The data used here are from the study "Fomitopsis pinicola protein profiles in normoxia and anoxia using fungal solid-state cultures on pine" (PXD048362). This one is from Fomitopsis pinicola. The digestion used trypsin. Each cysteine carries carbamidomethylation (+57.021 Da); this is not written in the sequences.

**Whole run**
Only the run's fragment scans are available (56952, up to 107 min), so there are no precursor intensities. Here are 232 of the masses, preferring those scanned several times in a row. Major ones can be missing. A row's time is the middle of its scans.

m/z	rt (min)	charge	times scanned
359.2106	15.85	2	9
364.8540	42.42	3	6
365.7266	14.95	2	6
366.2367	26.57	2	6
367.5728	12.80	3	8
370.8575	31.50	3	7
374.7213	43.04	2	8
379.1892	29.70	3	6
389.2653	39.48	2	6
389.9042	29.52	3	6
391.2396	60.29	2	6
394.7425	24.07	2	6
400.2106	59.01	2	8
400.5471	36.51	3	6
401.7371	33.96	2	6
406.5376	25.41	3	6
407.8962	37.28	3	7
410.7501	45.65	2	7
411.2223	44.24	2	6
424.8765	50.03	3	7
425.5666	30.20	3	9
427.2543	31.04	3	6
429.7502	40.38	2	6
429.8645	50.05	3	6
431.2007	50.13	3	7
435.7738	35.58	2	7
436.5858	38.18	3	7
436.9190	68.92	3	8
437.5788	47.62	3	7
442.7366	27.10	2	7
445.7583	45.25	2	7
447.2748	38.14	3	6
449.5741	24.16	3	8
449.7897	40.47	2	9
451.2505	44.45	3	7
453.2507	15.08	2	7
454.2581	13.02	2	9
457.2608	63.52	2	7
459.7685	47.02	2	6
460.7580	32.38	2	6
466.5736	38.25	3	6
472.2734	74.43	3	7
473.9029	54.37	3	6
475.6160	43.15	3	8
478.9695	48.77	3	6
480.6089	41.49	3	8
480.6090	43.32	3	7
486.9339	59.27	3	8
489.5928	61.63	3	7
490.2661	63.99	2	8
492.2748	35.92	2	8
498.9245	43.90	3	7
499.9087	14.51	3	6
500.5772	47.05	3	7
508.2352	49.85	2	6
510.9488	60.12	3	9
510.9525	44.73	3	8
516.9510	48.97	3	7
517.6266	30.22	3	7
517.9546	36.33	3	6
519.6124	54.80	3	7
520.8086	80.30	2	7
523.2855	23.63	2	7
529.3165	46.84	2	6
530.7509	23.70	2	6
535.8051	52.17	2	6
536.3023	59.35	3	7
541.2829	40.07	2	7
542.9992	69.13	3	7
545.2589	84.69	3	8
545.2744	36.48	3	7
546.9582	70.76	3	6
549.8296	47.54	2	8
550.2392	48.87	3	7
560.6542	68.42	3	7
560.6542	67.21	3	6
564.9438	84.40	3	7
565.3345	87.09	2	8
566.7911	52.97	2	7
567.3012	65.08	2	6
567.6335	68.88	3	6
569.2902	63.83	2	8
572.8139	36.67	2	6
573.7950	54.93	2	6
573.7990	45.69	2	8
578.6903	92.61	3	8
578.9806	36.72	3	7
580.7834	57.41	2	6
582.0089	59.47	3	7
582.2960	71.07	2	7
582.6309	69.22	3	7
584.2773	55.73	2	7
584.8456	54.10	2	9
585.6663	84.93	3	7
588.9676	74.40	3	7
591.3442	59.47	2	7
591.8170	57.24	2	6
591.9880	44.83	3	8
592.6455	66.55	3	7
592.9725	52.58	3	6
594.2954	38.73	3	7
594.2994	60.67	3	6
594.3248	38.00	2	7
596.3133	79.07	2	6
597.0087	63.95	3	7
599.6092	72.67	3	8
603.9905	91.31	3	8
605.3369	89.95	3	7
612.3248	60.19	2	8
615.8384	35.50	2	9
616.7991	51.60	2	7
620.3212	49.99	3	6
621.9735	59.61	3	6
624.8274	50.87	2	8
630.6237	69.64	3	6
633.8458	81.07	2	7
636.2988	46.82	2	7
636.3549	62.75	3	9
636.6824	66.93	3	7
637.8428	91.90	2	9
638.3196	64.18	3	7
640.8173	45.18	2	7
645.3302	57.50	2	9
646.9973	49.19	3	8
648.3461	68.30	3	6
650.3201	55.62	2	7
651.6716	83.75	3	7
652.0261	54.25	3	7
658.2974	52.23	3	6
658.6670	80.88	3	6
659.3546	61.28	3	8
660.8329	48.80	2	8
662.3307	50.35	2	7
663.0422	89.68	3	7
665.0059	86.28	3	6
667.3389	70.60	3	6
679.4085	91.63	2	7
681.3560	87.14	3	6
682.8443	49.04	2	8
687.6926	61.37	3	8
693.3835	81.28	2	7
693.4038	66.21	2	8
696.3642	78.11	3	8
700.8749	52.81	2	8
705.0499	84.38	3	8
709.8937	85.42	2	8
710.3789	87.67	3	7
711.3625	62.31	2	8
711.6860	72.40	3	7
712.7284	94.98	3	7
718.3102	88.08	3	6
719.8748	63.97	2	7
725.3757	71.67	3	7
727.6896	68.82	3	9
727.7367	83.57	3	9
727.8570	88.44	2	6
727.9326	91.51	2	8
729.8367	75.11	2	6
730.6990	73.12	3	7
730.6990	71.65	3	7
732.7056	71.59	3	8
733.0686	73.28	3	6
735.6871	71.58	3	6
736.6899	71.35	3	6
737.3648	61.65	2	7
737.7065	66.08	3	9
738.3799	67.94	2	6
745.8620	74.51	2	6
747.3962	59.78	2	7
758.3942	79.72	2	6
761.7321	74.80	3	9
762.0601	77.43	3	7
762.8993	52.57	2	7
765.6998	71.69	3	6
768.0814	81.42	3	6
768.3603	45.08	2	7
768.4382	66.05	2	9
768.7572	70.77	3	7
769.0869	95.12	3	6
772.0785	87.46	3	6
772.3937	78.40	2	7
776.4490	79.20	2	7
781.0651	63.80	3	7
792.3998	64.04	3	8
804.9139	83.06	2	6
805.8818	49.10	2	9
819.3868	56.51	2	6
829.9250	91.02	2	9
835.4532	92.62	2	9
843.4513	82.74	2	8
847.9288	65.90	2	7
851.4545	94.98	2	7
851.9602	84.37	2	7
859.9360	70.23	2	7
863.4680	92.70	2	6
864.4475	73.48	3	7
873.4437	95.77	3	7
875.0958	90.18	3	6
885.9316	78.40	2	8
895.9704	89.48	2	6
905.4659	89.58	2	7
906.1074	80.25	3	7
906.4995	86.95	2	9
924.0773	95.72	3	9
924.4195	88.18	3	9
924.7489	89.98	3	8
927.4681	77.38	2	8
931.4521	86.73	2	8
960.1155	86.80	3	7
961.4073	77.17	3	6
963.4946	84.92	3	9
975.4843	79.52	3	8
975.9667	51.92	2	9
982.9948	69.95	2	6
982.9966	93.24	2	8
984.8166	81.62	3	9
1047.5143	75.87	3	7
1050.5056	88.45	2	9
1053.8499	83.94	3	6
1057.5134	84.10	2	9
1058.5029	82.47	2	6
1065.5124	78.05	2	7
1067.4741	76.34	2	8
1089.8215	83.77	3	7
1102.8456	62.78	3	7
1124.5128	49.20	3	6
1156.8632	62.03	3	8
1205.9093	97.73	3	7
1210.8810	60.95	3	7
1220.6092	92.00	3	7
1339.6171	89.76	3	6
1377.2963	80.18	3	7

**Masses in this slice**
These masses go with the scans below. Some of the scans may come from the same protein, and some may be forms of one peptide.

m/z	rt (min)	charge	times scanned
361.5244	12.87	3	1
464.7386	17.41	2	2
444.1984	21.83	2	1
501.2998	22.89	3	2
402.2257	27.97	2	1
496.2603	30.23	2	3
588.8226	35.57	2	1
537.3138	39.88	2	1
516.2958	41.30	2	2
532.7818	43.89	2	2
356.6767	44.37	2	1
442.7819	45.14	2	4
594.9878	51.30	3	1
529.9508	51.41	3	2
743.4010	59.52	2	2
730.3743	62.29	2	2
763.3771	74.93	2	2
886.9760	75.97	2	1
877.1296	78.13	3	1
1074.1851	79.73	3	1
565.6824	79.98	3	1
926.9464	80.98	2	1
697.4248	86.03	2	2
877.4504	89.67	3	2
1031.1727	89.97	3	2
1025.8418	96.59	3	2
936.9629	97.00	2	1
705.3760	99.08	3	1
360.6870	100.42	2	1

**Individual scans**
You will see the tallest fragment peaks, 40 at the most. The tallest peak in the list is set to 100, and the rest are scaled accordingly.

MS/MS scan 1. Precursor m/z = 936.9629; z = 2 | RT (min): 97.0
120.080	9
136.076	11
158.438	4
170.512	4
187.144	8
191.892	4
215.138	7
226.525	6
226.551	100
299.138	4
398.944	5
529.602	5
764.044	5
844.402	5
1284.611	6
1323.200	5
Best match: TLNPYWNESFDIFVK, toss-up
Identified fragments: y10 (1284.611), b2 (215.138), a2 (187.144), imm. F (120.080), imm. Y (136.076)

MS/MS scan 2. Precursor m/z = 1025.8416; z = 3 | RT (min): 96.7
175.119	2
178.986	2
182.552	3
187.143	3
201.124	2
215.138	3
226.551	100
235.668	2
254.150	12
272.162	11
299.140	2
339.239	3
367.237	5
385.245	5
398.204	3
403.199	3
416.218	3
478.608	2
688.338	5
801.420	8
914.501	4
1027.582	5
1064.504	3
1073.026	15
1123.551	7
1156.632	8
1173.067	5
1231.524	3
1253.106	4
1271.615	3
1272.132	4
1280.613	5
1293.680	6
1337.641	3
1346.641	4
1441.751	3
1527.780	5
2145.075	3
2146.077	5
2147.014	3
Best match: GLTLMGGTVTPEEFDSFHELILNQEAAR, near certain
Identified fragments: y1 (175.119), y6 (688.338), y7 (801.420), y8 (914.501), y9 (1027.582), y10 (1156.632), y11 (1293.680), y13 (1527.780), y18^2 (1073.026), y19^2 (1123.551), y20^2 (1173.067), y23^2 (1280.613), b3 (272.162), b4 (385.245), y18-17^2 (1064.504), y23-18^2 (1271.615), y24-17^2 (1337.641), b3-18 (254.150), b4-18 (367.237), int LT-28 (187.143), int TV (201.124), int LT (215.138), int TLMG (403.199)

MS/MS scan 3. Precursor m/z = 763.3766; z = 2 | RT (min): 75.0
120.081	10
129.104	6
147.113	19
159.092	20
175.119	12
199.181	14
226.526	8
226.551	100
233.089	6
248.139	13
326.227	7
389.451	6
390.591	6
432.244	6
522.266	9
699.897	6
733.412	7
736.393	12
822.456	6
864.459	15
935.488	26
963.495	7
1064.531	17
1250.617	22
Best match: QFWEAQTIAFER, near certain
Identified fragments: y1 (175.119), y4 (522.266), y6 (736.393), y7 (864.459), y8 (935.488), y9 (1064.531), y10 (1250.617), a2 (248.139), imm. F (120.081), imm. W (159.092)

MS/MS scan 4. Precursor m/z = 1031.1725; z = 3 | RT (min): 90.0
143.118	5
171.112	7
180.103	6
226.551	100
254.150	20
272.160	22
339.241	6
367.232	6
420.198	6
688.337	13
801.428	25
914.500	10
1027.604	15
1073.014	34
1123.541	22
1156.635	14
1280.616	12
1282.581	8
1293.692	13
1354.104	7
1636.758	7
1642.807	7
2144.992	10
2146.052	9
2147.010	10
Relative to scan 2, the neutral mass is about 15.99 Da heavier. Recurring here: that scan's y7, y8, y9, y10, y11, y18^2, y19^2 and y23^2.
Best match: GLTLM[+15.9949]GGTVTPEEFDSFHELILNQEAAR, very likely
Identified fragments: y6 (688.337), y7 (801.428), y8 (914.500), y9 (1027.604), y10 (1156.635), y11 (1293.692), y14 (1642.807), y18 (2144.992), y18^2 (1073.014), y19^2 (1123.541), y23^2 (1280.616), b2 (171.112), b3 (272.160), b3-18 (254.150), b4-18 (367.232), a2 (143.118)

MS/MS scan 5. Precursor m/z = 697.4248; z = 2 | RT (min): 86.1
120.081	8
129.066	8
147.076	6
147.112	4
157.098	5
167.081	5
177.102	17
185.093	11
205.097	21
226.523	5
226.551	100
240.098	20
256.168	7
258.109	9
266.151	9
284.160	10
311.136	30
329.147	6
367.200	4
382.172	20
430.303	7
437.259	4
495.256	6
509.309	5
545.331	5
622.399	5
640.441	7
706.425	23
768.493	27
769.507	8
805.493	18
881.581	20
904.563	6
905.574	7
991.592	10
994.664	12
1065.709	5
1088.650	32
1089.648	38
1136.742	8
Best match: EQAALLAGPIGLLK, near certain
Identified fragments: y1 (147.112), y4 (430.303), y6 (640.441), y8 (768.493), y9 (881.581), y10 (994.664), y11 (1065.709), y12 (1136.742), b2 (258.109), b3 (329.147), b2-18 (240.098), b3-18 (311.136), b4-18 (382.172), b5-18 (495.256), int AAL (256.168)
Likely interfering peptide: GFVPSVVGIVVYR (2+, m/z 696.41): b2 (205.097), y6 (706.425), y7 (805.493), y8 (904.563), y9 (991.592), y10 (1088.650)

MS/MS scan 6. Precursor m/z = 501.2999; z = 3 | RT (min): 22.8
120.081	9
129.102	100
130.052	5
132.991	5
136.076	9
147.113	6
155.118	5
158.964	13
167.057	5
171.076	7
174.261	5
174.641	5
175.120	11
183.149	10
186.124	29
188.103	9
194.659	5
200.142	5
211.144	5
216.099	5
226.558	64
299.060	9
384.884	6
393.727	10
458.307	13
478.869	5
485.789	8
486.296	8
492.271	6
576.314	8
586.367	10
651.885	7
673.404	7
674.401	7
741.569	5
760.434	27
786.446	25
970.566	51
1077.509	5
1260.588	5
Best match: KAFGKPLSSQAVIR, near certain
Identified fragments: y1 (175.120), y4 (458.307), y5 (586.367), y6 (673.404), y7 (760.434), y9 (970.566), y9^2 (485.789), y12^2 (651.885), b2 (200.142), imm. F (120.081)

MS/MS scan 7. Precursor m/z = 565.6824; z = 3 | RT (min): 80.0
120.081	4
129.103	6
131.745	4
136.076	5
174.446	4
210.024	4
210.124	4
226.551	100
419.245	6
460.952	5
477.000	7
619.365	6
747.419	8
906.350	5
Best match: AKPQILLLAGAVTPFR, toss-up
Identified fragments: y3 (419.245), y3^2 (210.124), y5 (619.365), y7 (747.419), imm. F (120.081)

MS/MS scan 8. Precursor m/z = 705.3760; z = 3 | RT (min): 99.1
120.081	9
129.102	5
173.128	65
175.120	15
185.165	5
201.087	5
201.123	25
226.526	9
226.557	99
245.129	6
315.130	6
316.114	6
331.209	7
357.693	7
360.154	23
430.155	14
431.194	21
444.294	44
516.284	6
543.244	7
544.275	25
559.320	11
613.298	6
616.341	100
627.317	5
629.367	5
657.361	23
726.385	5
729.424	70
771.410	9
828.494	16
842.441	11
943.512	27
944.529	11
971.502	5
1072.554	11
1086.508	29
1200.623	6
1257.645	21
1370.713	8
Best match: TVPFDALLGGAEDVLGDLGVR, near certain
Identified fragments: y1 (175.120), y3 (331.209), y4 (444.294), y5 (559.320), y6 (616.341), y7 (729.424), y8 (828.494), y9 (943.512), y10 (1072.554), y12 (1200.623), y13 (1257.645), b2 (201.123), b6-18 (613.298), b7-18 (726.385), a2 (173.128), int AE (201.087), int PF (245.129), int GGAE (315.130), int AED (316.114), int PFD (360.154), int PFDA (431.194), int PFDAL (544.275), int PFDALL (657.361), imm. F (120.081)

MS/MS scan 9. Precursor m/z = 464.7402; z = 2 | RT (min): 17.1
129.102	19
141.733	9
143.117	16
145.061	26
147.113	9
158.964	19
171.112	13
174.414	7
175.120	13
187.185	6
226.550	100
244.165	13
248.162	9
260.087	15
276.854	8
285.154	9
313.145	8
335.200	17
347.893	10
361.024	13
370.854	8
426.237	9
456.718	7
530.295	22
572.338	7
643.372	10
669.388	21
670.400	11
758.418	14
Best match: SGDPSQLPK, near certain
Identified fragments: y1 (147.113), y2 (244.165), y5 (572.338), y6 (669.388), y6^2 (335.200), b2 (145.061), b3 (260.087), y1-18 (129.102)

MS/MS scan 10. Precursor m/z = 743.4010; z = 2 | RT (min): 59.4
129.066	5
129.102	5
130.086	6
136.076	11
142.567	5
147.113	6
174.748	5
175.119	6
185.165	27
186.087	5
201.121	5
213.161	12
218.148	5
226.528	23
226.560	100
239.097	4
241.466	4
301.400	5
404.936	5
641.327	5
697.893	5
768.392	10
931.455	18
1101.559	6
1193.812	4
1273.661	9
Best match: VIATGIYSTFQSAK, very likely
Identified fragments: y1 (147.113), y2 (218.148), y7 (768.392), y8 (931.455), y10 (1101.559), b2 (213.161), y1-18 (129.102), y1-17 (130.086), y2-17 (201.121), a2 (185.165), imm. Y (136.076)

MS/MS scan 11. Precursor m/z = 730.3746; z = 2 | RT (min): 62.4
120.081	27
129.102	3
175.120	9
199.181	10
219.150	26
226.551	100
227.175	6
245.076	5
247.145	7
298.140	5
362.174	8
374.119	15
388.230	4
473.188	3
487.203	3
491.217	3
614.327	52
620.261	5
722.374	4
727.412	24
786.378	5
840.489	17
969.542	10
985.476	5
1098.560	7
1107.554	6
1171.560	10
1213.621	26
Best match: FVDEEIIPEAAAR, near certain
Identified fragments: y1 (175.120), y4 (388.230), y6 (614.327), y7 (727.412), y8 (840.489), y9 (969.542), y10 (1098.560), y11 (1213.621), b2 (247.145), b3 (362.174), b4 (491.217), b5 (620.261), a2 (219.150), int II-28 (199.181), int II (227.175), int DE (245.076), int PEA (298.140), int DEE (374.119), int VDEE (473.188), int DEEI (487.203), imm. F (120.081)

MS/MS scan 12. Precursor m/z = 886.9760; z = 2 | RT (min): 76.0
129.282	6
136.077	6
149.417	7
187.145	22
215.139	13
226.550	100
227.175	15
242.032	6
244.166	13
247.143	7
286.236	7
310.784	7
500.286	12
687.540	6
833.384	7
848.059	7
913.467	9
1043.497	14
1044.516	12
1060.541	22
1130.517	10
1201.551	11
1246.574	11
Best match: IIVFVASPLEGQGADEK, very likely
Identified fragments: y10 (1043.497), y11 (1130.517), y12 (1201.551), b2 (227.175)

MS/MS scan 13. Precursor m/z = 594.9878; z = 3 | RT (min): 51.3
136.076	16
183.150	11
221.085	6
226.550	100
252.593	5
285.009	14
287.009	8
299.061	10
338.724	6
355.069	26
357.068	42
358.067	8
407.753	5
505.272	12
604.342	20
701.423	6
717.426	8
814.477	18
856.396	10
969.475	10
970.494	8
Best match: EGAVHQAYLPIVAASTR, very likely
Identified fragments: y5 (505.272), y6 (604.342), y7 (717.426), y8 (814.477), b8 (856.396), b9 (969.475), imm. Y (136.076)

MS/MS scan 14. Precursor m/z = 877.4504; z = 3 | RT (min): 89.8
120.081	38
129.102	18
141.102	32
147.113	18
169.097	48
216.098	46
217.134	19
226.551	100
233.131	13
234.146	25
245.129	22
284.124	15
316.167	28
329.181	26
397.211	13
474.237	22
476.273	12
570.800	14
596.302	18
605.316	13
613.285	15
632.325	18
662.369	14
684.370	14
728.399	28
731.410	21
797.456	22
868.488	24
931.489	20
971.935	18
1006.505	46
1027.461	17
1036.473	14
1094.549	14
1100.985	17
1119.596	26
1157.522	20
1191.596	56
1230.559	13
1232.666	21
Best match: SQIVSNVPGELSEVPYAEPTWLSK, very likely
Identified fragments: y1 (147.113), y2 (234.146), y6 (731.410), y8 (931.489), y9 (1094.549), y10 (1191.596), y10^2 (596.302), b2 (216.098), b3 (329.181), b7 (728.399), y1-18 (129.102), int PGE (284.124), int PGEL (397.211), int PGELSE (613.285)

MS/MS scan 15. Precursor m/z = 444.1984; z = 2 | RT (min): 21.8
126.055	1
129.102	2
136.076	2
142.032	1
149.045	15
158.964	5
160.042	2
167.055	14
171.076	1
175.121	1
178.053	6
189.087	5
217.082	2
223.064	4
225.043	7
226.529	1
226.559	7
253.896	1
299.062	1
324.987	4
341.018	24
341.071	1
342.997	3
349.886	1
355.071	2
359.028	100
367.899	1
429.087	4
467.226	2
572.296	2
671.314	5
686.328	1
Best match: SEGFYER, very likely
Identified fragments: y1 (175.121), y3 (467.226), y5 (671.314), b2 (217.082), a2 (189.087), imm. Y (136.076)

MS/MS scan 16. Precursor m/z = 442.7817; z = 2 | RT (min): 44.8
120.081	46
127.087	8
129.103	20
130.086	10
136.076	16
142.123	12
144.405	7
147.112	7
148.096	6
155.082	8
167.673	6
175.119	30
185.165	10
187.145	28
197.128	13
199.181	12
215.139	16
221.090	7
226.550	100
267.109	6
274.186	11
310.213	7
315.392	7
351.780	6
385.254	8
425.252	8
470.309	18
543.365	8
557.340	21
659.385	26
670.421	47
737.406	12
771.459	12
Best match: LTLSPVVR, near certain
Identified fragments: y1 (175.119), y2 (274.186), y4 (470.309), y5 (557.340), y6 (670.421), b2 (215.139), b2-18 (197.128), b3-18 (310.213), a2 (187.145)

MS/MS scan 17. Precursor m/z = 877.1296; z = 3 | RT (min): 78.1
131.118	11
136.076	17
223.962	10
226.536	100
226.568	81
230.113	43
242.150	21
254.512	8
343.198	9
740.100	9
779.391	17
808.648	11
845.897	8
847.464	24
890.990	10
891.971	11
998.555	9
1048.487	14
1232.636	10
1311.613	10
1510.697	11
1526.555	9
Best match: TQIYETLSPLNGQVNHNTLAFIR, toss-up
Identified fragments: y15^2 (847.464), y16^2 (890.990), b2 (230.113), b3 (343.198), imm. Y (136.076)

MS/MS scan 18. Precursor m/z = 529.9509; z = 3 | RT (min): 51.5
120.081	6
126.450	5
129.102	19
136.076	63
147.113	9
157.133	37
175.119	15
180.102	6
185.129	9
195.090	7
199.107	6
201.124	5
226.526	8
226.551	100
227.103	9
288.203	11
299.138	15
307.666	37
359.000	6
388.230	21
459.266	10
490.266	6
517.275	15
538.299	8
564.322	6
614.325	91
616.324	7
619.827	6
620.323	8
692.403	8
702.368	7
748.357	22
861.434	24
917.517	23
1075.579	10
Relative to scan 11, the neutral mass is about 128.10 Da heavier. Shared peaks include scan 11's y1, y4 and y6. Shifted by that mass: scan 11's b3 to 490.266 (b4 here), b5 to 748.357 (b6 here).
Best match: KFVDEEIIPEAAAR, near certain
Identified fragments: y1 (175.119), y4 (388.230), y5 (517.275), y6 (614.325), y6^2 (307.666), b4 (490.266), b6 (748.357), b7 (861.434), imm. F (120.081)

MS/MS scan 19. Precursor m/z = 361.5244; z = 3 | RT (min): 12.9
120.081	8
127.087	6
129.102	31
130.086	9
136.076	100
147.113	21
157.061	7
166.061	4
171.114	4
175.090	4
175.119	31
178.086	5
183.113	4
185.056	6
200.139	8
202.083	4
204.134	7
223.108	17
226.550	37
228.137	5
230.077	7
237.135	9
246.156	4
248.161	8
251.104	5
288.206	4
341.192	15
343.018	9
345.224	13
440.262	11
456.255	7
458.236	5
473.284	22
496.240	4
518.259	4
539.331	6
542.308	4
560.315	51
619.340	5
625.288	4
Best match: SNDNLVVHGK, near certain
Identified fragments: y1 (147.113), y2 (204.134), y3 (341.192), y4 (440.262), y5 (539.331), b2 (202.083), y1-18 (129.102), y1-17 (130.086), b2-17 (185.056)

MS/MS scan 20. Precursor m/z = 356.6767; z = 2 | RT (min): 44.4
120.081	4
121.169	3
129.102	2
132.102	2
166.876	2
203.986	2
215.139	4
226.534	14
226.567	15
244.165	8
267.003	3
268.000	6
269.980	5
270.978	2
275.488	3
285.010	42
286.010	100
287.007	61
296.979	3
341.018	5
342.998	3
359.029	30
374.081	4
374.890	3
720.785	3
Best match: no confident match

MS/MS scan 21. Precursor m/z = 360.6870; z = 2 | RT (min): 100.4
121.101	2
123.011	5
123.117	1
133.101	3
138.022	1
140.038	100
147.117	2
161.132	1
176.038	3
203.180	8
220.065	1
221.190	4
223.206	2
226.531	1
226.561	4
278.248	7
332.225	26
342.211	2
Best match: unassigned

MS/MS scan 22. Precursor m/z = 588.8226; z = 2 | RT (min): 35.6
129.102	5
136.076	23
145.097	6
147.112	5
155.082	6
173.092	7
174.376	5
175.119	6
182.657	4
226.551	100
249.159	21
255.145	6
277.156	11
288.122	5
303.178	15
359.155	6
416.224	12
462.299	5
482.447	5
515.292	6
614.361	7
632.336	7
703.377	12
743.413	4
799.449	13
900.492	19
Best match: YLTGQVVPGSR, near certain
Identified fragments: y1 (175.119), y4 (416.224), y5 (515.292), y6 (614.361), y8 (799.449), y9 (900.492), b2 (277.156), b7-18 (743.413), a2 (249.159), imm. Y (136.076)

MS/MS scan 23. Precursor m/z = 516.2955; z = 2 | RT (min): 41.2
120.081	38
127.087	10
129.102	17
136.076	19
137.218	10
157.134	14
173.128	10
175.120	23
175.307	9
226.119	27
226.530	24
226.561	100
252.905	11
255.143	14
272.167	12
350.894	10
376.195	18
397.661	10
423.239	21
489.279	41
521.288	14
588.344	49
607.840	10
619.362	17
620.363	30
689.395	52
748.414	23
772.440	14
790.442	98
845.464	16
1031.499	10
Best match: AGITTVLNSR, near certain
Identified fragments: y1 (175.120), y3 (376.195), y4 (489.279), y5 (588.344), y6 (689.395), y7 (790.442), y7-18 (772.440)

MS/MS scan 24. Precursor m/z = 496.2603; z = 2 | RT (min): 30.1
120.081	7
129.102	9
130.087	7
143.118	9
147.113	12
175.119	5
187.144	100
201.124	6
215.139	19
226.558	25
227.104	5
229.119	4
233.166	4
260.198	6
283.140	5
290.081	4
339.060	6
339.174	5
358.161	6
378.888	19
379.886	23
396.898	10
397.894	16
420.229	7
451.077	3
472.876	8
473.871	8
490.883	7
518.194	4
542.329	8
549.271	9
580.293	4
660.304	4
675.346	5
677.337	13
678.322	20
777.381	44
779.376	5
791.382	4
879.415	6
Best match: TIVEECLK, near certain
Identified fragments: y1 (147.113), y2 (260.198), y3 (420.229), y4 (549.271), y6 (777.381), b2 (215.139), y1-18 (129.102), y1-17 (130.087), y5-18 (660.304), a2 (187.144), int VE-28 (201.124), int VE (229.119), int EC (290.081), int VEE (358.161), int VEEC (518.194)

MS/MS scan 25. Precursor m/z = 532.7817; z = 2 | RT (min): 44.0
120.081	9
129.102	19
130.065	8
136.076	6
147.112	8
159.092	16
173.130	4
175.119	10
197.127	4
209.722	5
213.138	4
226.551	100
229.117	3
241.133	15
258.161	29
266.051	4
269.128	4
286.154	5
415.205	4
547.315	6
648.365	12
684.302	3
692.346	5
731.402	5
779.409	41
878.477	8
Best match: WVMTTATVR, near certain
Identified fragments: y1 (175.119), y5 (547.315), y6 (648.365), y7 (779.409), y8 (878.477), b2 (286.154), a2 (258.161), imm. W (159.092)

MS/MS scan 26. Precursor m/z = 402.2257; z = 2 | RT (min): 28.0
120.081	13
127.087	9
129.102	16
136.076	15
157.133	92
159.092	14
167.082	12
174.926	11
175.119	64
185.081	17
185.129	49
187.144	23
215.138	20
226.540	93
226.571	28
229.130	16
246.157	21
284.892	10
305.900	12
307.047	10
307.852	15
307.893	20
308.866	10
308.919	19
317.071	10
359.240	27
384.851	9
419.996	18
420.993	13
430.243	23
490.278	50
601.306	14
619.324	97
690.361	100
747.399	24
Best match: LAEMIAR, near certain
Identified fragments: y1 (175.119), y2 (246.157), y3 (359.240), y4 (490.278), y5 (619.324), y6 (690.361), b2 (185.129), y2-17 (229.130), y5-18 (601.306), a2 (157.133)

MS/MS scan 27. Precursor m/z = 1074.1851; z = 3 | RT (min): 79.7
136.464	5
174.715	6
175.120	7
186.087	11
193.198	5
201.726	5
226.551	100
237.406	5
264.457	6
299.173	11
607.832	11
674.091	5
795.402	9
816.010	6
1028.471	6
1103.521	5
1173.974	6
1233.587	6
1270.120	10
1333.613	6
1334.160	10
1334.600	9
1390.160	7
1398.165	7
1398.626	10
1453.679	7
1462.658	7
Best match: NALQQEAEEQLYVDYPDPIRIDQESTR, very likely
Identified fragments: y1 (175.120), y10^2 (607.832), y13^2 (795.402), y20^2 (1233.587), y22^2 (1333.613), b2 (186.087), b3 (299.173)

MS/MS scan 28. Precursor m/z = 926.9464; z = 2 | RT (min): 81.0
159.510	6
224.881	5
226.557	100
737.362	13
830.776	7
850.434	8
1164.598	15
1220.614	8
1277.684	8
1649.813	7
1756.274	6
Best match: DAASACLSNLLNSPTYR, very likely
Identified fragments: y6 (737.362), y7 (850.434), y10 (1164.598), y11 (1277.684), y15-17 (1649.813)

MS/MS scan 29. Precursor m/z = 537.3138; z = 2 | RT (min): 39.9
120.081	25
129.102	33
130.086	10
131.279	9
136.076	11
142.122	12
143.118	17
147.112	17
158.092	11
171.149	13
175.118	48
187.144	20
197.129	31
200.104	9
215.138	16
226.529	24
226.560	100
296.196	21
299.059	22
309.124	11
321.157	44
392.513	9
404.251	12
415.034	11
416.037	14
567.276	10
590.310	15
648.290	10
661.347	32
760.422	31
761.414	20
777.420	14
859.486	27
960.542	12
Best match: ITVVAADGLSK, near certain
Identified fragments: y1 (147.112), y4 (404.251), y6 (590.310), y7 (661.347), y8 (760.422), y9 (859.486), y10 (960.542), b2 (215.138), y1-18 (129.102), y1-17 (130.086), b2-18 (197.129), b3-18 (296.196), a2 (187.144)

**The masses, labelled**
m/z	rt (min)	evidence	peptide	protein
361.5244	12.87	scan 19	SNDNLVVHGK	E3 ubiquitin-protein ligase (S8E4N7)
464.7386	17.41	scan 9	SGDPSQLPK	E3 ubiquitin-protein ligase (S8E4N7)
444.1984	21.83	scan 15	SEGFYER	DNA replication licensing factor MCM5 (S8E1N8)
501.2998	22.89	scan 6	KAFGKPLSSQAVIR	Cytochrome b5 heme-binding domain-containing protein (S8FIT0)
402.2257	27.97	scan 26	LAEMIAR	Cytochrome b5 heme-binding domain-containing protein (S8FIT0)
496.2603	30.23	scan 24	TIVEECLK	Cytochrome b5 heme-binding domain-containing protein (S8FIT0)
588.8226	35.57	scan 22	YLTGQVVPGSR	DNA replication licensing factor MCM5 (S8E1N8)
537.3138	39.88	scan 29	ITVVAADGLSK	E3 ubiquitin-protein ligase (S8E4N7)
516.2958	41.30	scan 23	AGITTVLNSR	DNA replication licensing factor MCM5 (S8E1N8)
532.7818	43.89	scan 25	WVMTTATVR	Cytochrome b5 heme-binding domain-containing protein (S8FIT0)
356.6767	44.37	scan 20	unassigned	-
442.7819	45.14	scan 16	LTLSPVVR	DNA replication licensing factor MCM5 (S8E1N8)
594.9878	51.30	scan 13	EGAVHQAYLPIVAASTR	Aminopeptidase P N-terminal domain-containing protein (S8E5N1)
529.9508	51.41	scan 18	KFVDEEIIPEAAAR	Cytochrome b5 heme-binding domain-containing protein (S8FIT0)
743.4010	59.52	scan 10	VIATGIYSTFQSAK	DNA replication licensing factor MCM5 (S8E1N8)
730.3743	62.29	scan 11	FVDEEIIPEAAAR	Cytochrome b5 heme-binding domain-containing protein (S8FIT0)
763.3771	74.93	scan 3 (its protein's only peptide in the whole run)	QFWEAQTIAFER	glucan 1,3-beta-glucosidase (S8FE01) (rests on one peptide)
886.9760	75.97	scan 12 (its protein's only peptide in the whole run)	IIVFVASPLEGQGADEK	VWFA domain-containing protein (S8DUU1) (rests on one peptide)
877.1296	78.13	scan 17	TQIYETLSPLNGQVNHNTLAFIR (uncertain)	Zn(2)-C6 fungal-type domain-containing protein (S8EPE8), if the peptide is right
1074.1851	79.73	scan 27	NALQQEAEEQLYVDYPDPIRIDQESTR	Uncharacterized protein (S8EGC1)
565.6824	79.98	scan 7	AKPQILLLAGAVTPFR (uncertain)	Aminopeptidase P N-terminal domain-containing protein (S8E5N1), if the peptide is right
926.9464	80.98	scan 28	DAASACLSNLLNSPTYR	Zn(2)-C6 fungal-type domain-containing protein (S8EPE8)
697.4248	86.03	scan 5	EQAALLAGPIGLLK	Cytochrome b5 heme-binding domain-containing protein (S8FIT0)
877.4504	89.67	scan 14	SQIVSNVPGELSEVPYAEPTWLSK	Cytochrome b5 heme-binding domain-containing protein (S8FIT0)
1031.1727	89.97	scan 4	GLTLM[+15.9949]GGTVTPEEFDSFHELILNQEAAR	Cytochrome b5 heme-binding domain-containing protein (S8FIT0)
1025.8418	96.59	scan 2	GLTLMGGTVTPEEFDSFHELILNQEAAR	Cytochrome b5 heme-binding domain-containing protein (S8FIT0)
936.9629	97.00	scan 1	TLNPYWNESFDIFVK (uncertain)	E3 ubiquitin-protein ligase (S8E4N7), if the peptide is right
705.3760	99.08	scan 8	TVPFDALLGGAEDVLGDLGVR	Cytochrome b5 heme-binding domain-containing protein (S8FIT0)
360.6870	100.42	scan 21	unassigned	-

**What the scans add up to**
- Scans 2, 4, 5, 6, 8, 11, 14, 18, 24, 25 and 26: 10 peptides of Cytochrome b5 heme-binding domain-containing protein (FOMPIDRAFT_1059777, S8FIT0, Fomitopsis schrenkii). These scans cover residues 89-112, 132-145, 178-205, 367-375, 379-386, 392-405, 408-414, 436-449 and 487-507 of its 519 residues.
- Scans 9, 19 and 29: 3 peptides of E3 ubiquitin-protein ligase (FOMPIDRAFT_1017735, S8E4N7, Fomitopsis schrenkii). These scans cover residues 16-26, 128-137 and 815-823 of its 859 residues. Scan 1 may belong here too.
- Scans 10, 15, 16, 22 and 23: 5 peptides of DNA replication licensing factor MCM5 (FOMPIDRAFT_1147739, S8E1N8, Fomitopsis schrenkii). These scans cover residues 261-285, 338-344, 482-491 and 641-648 of its 748 residues.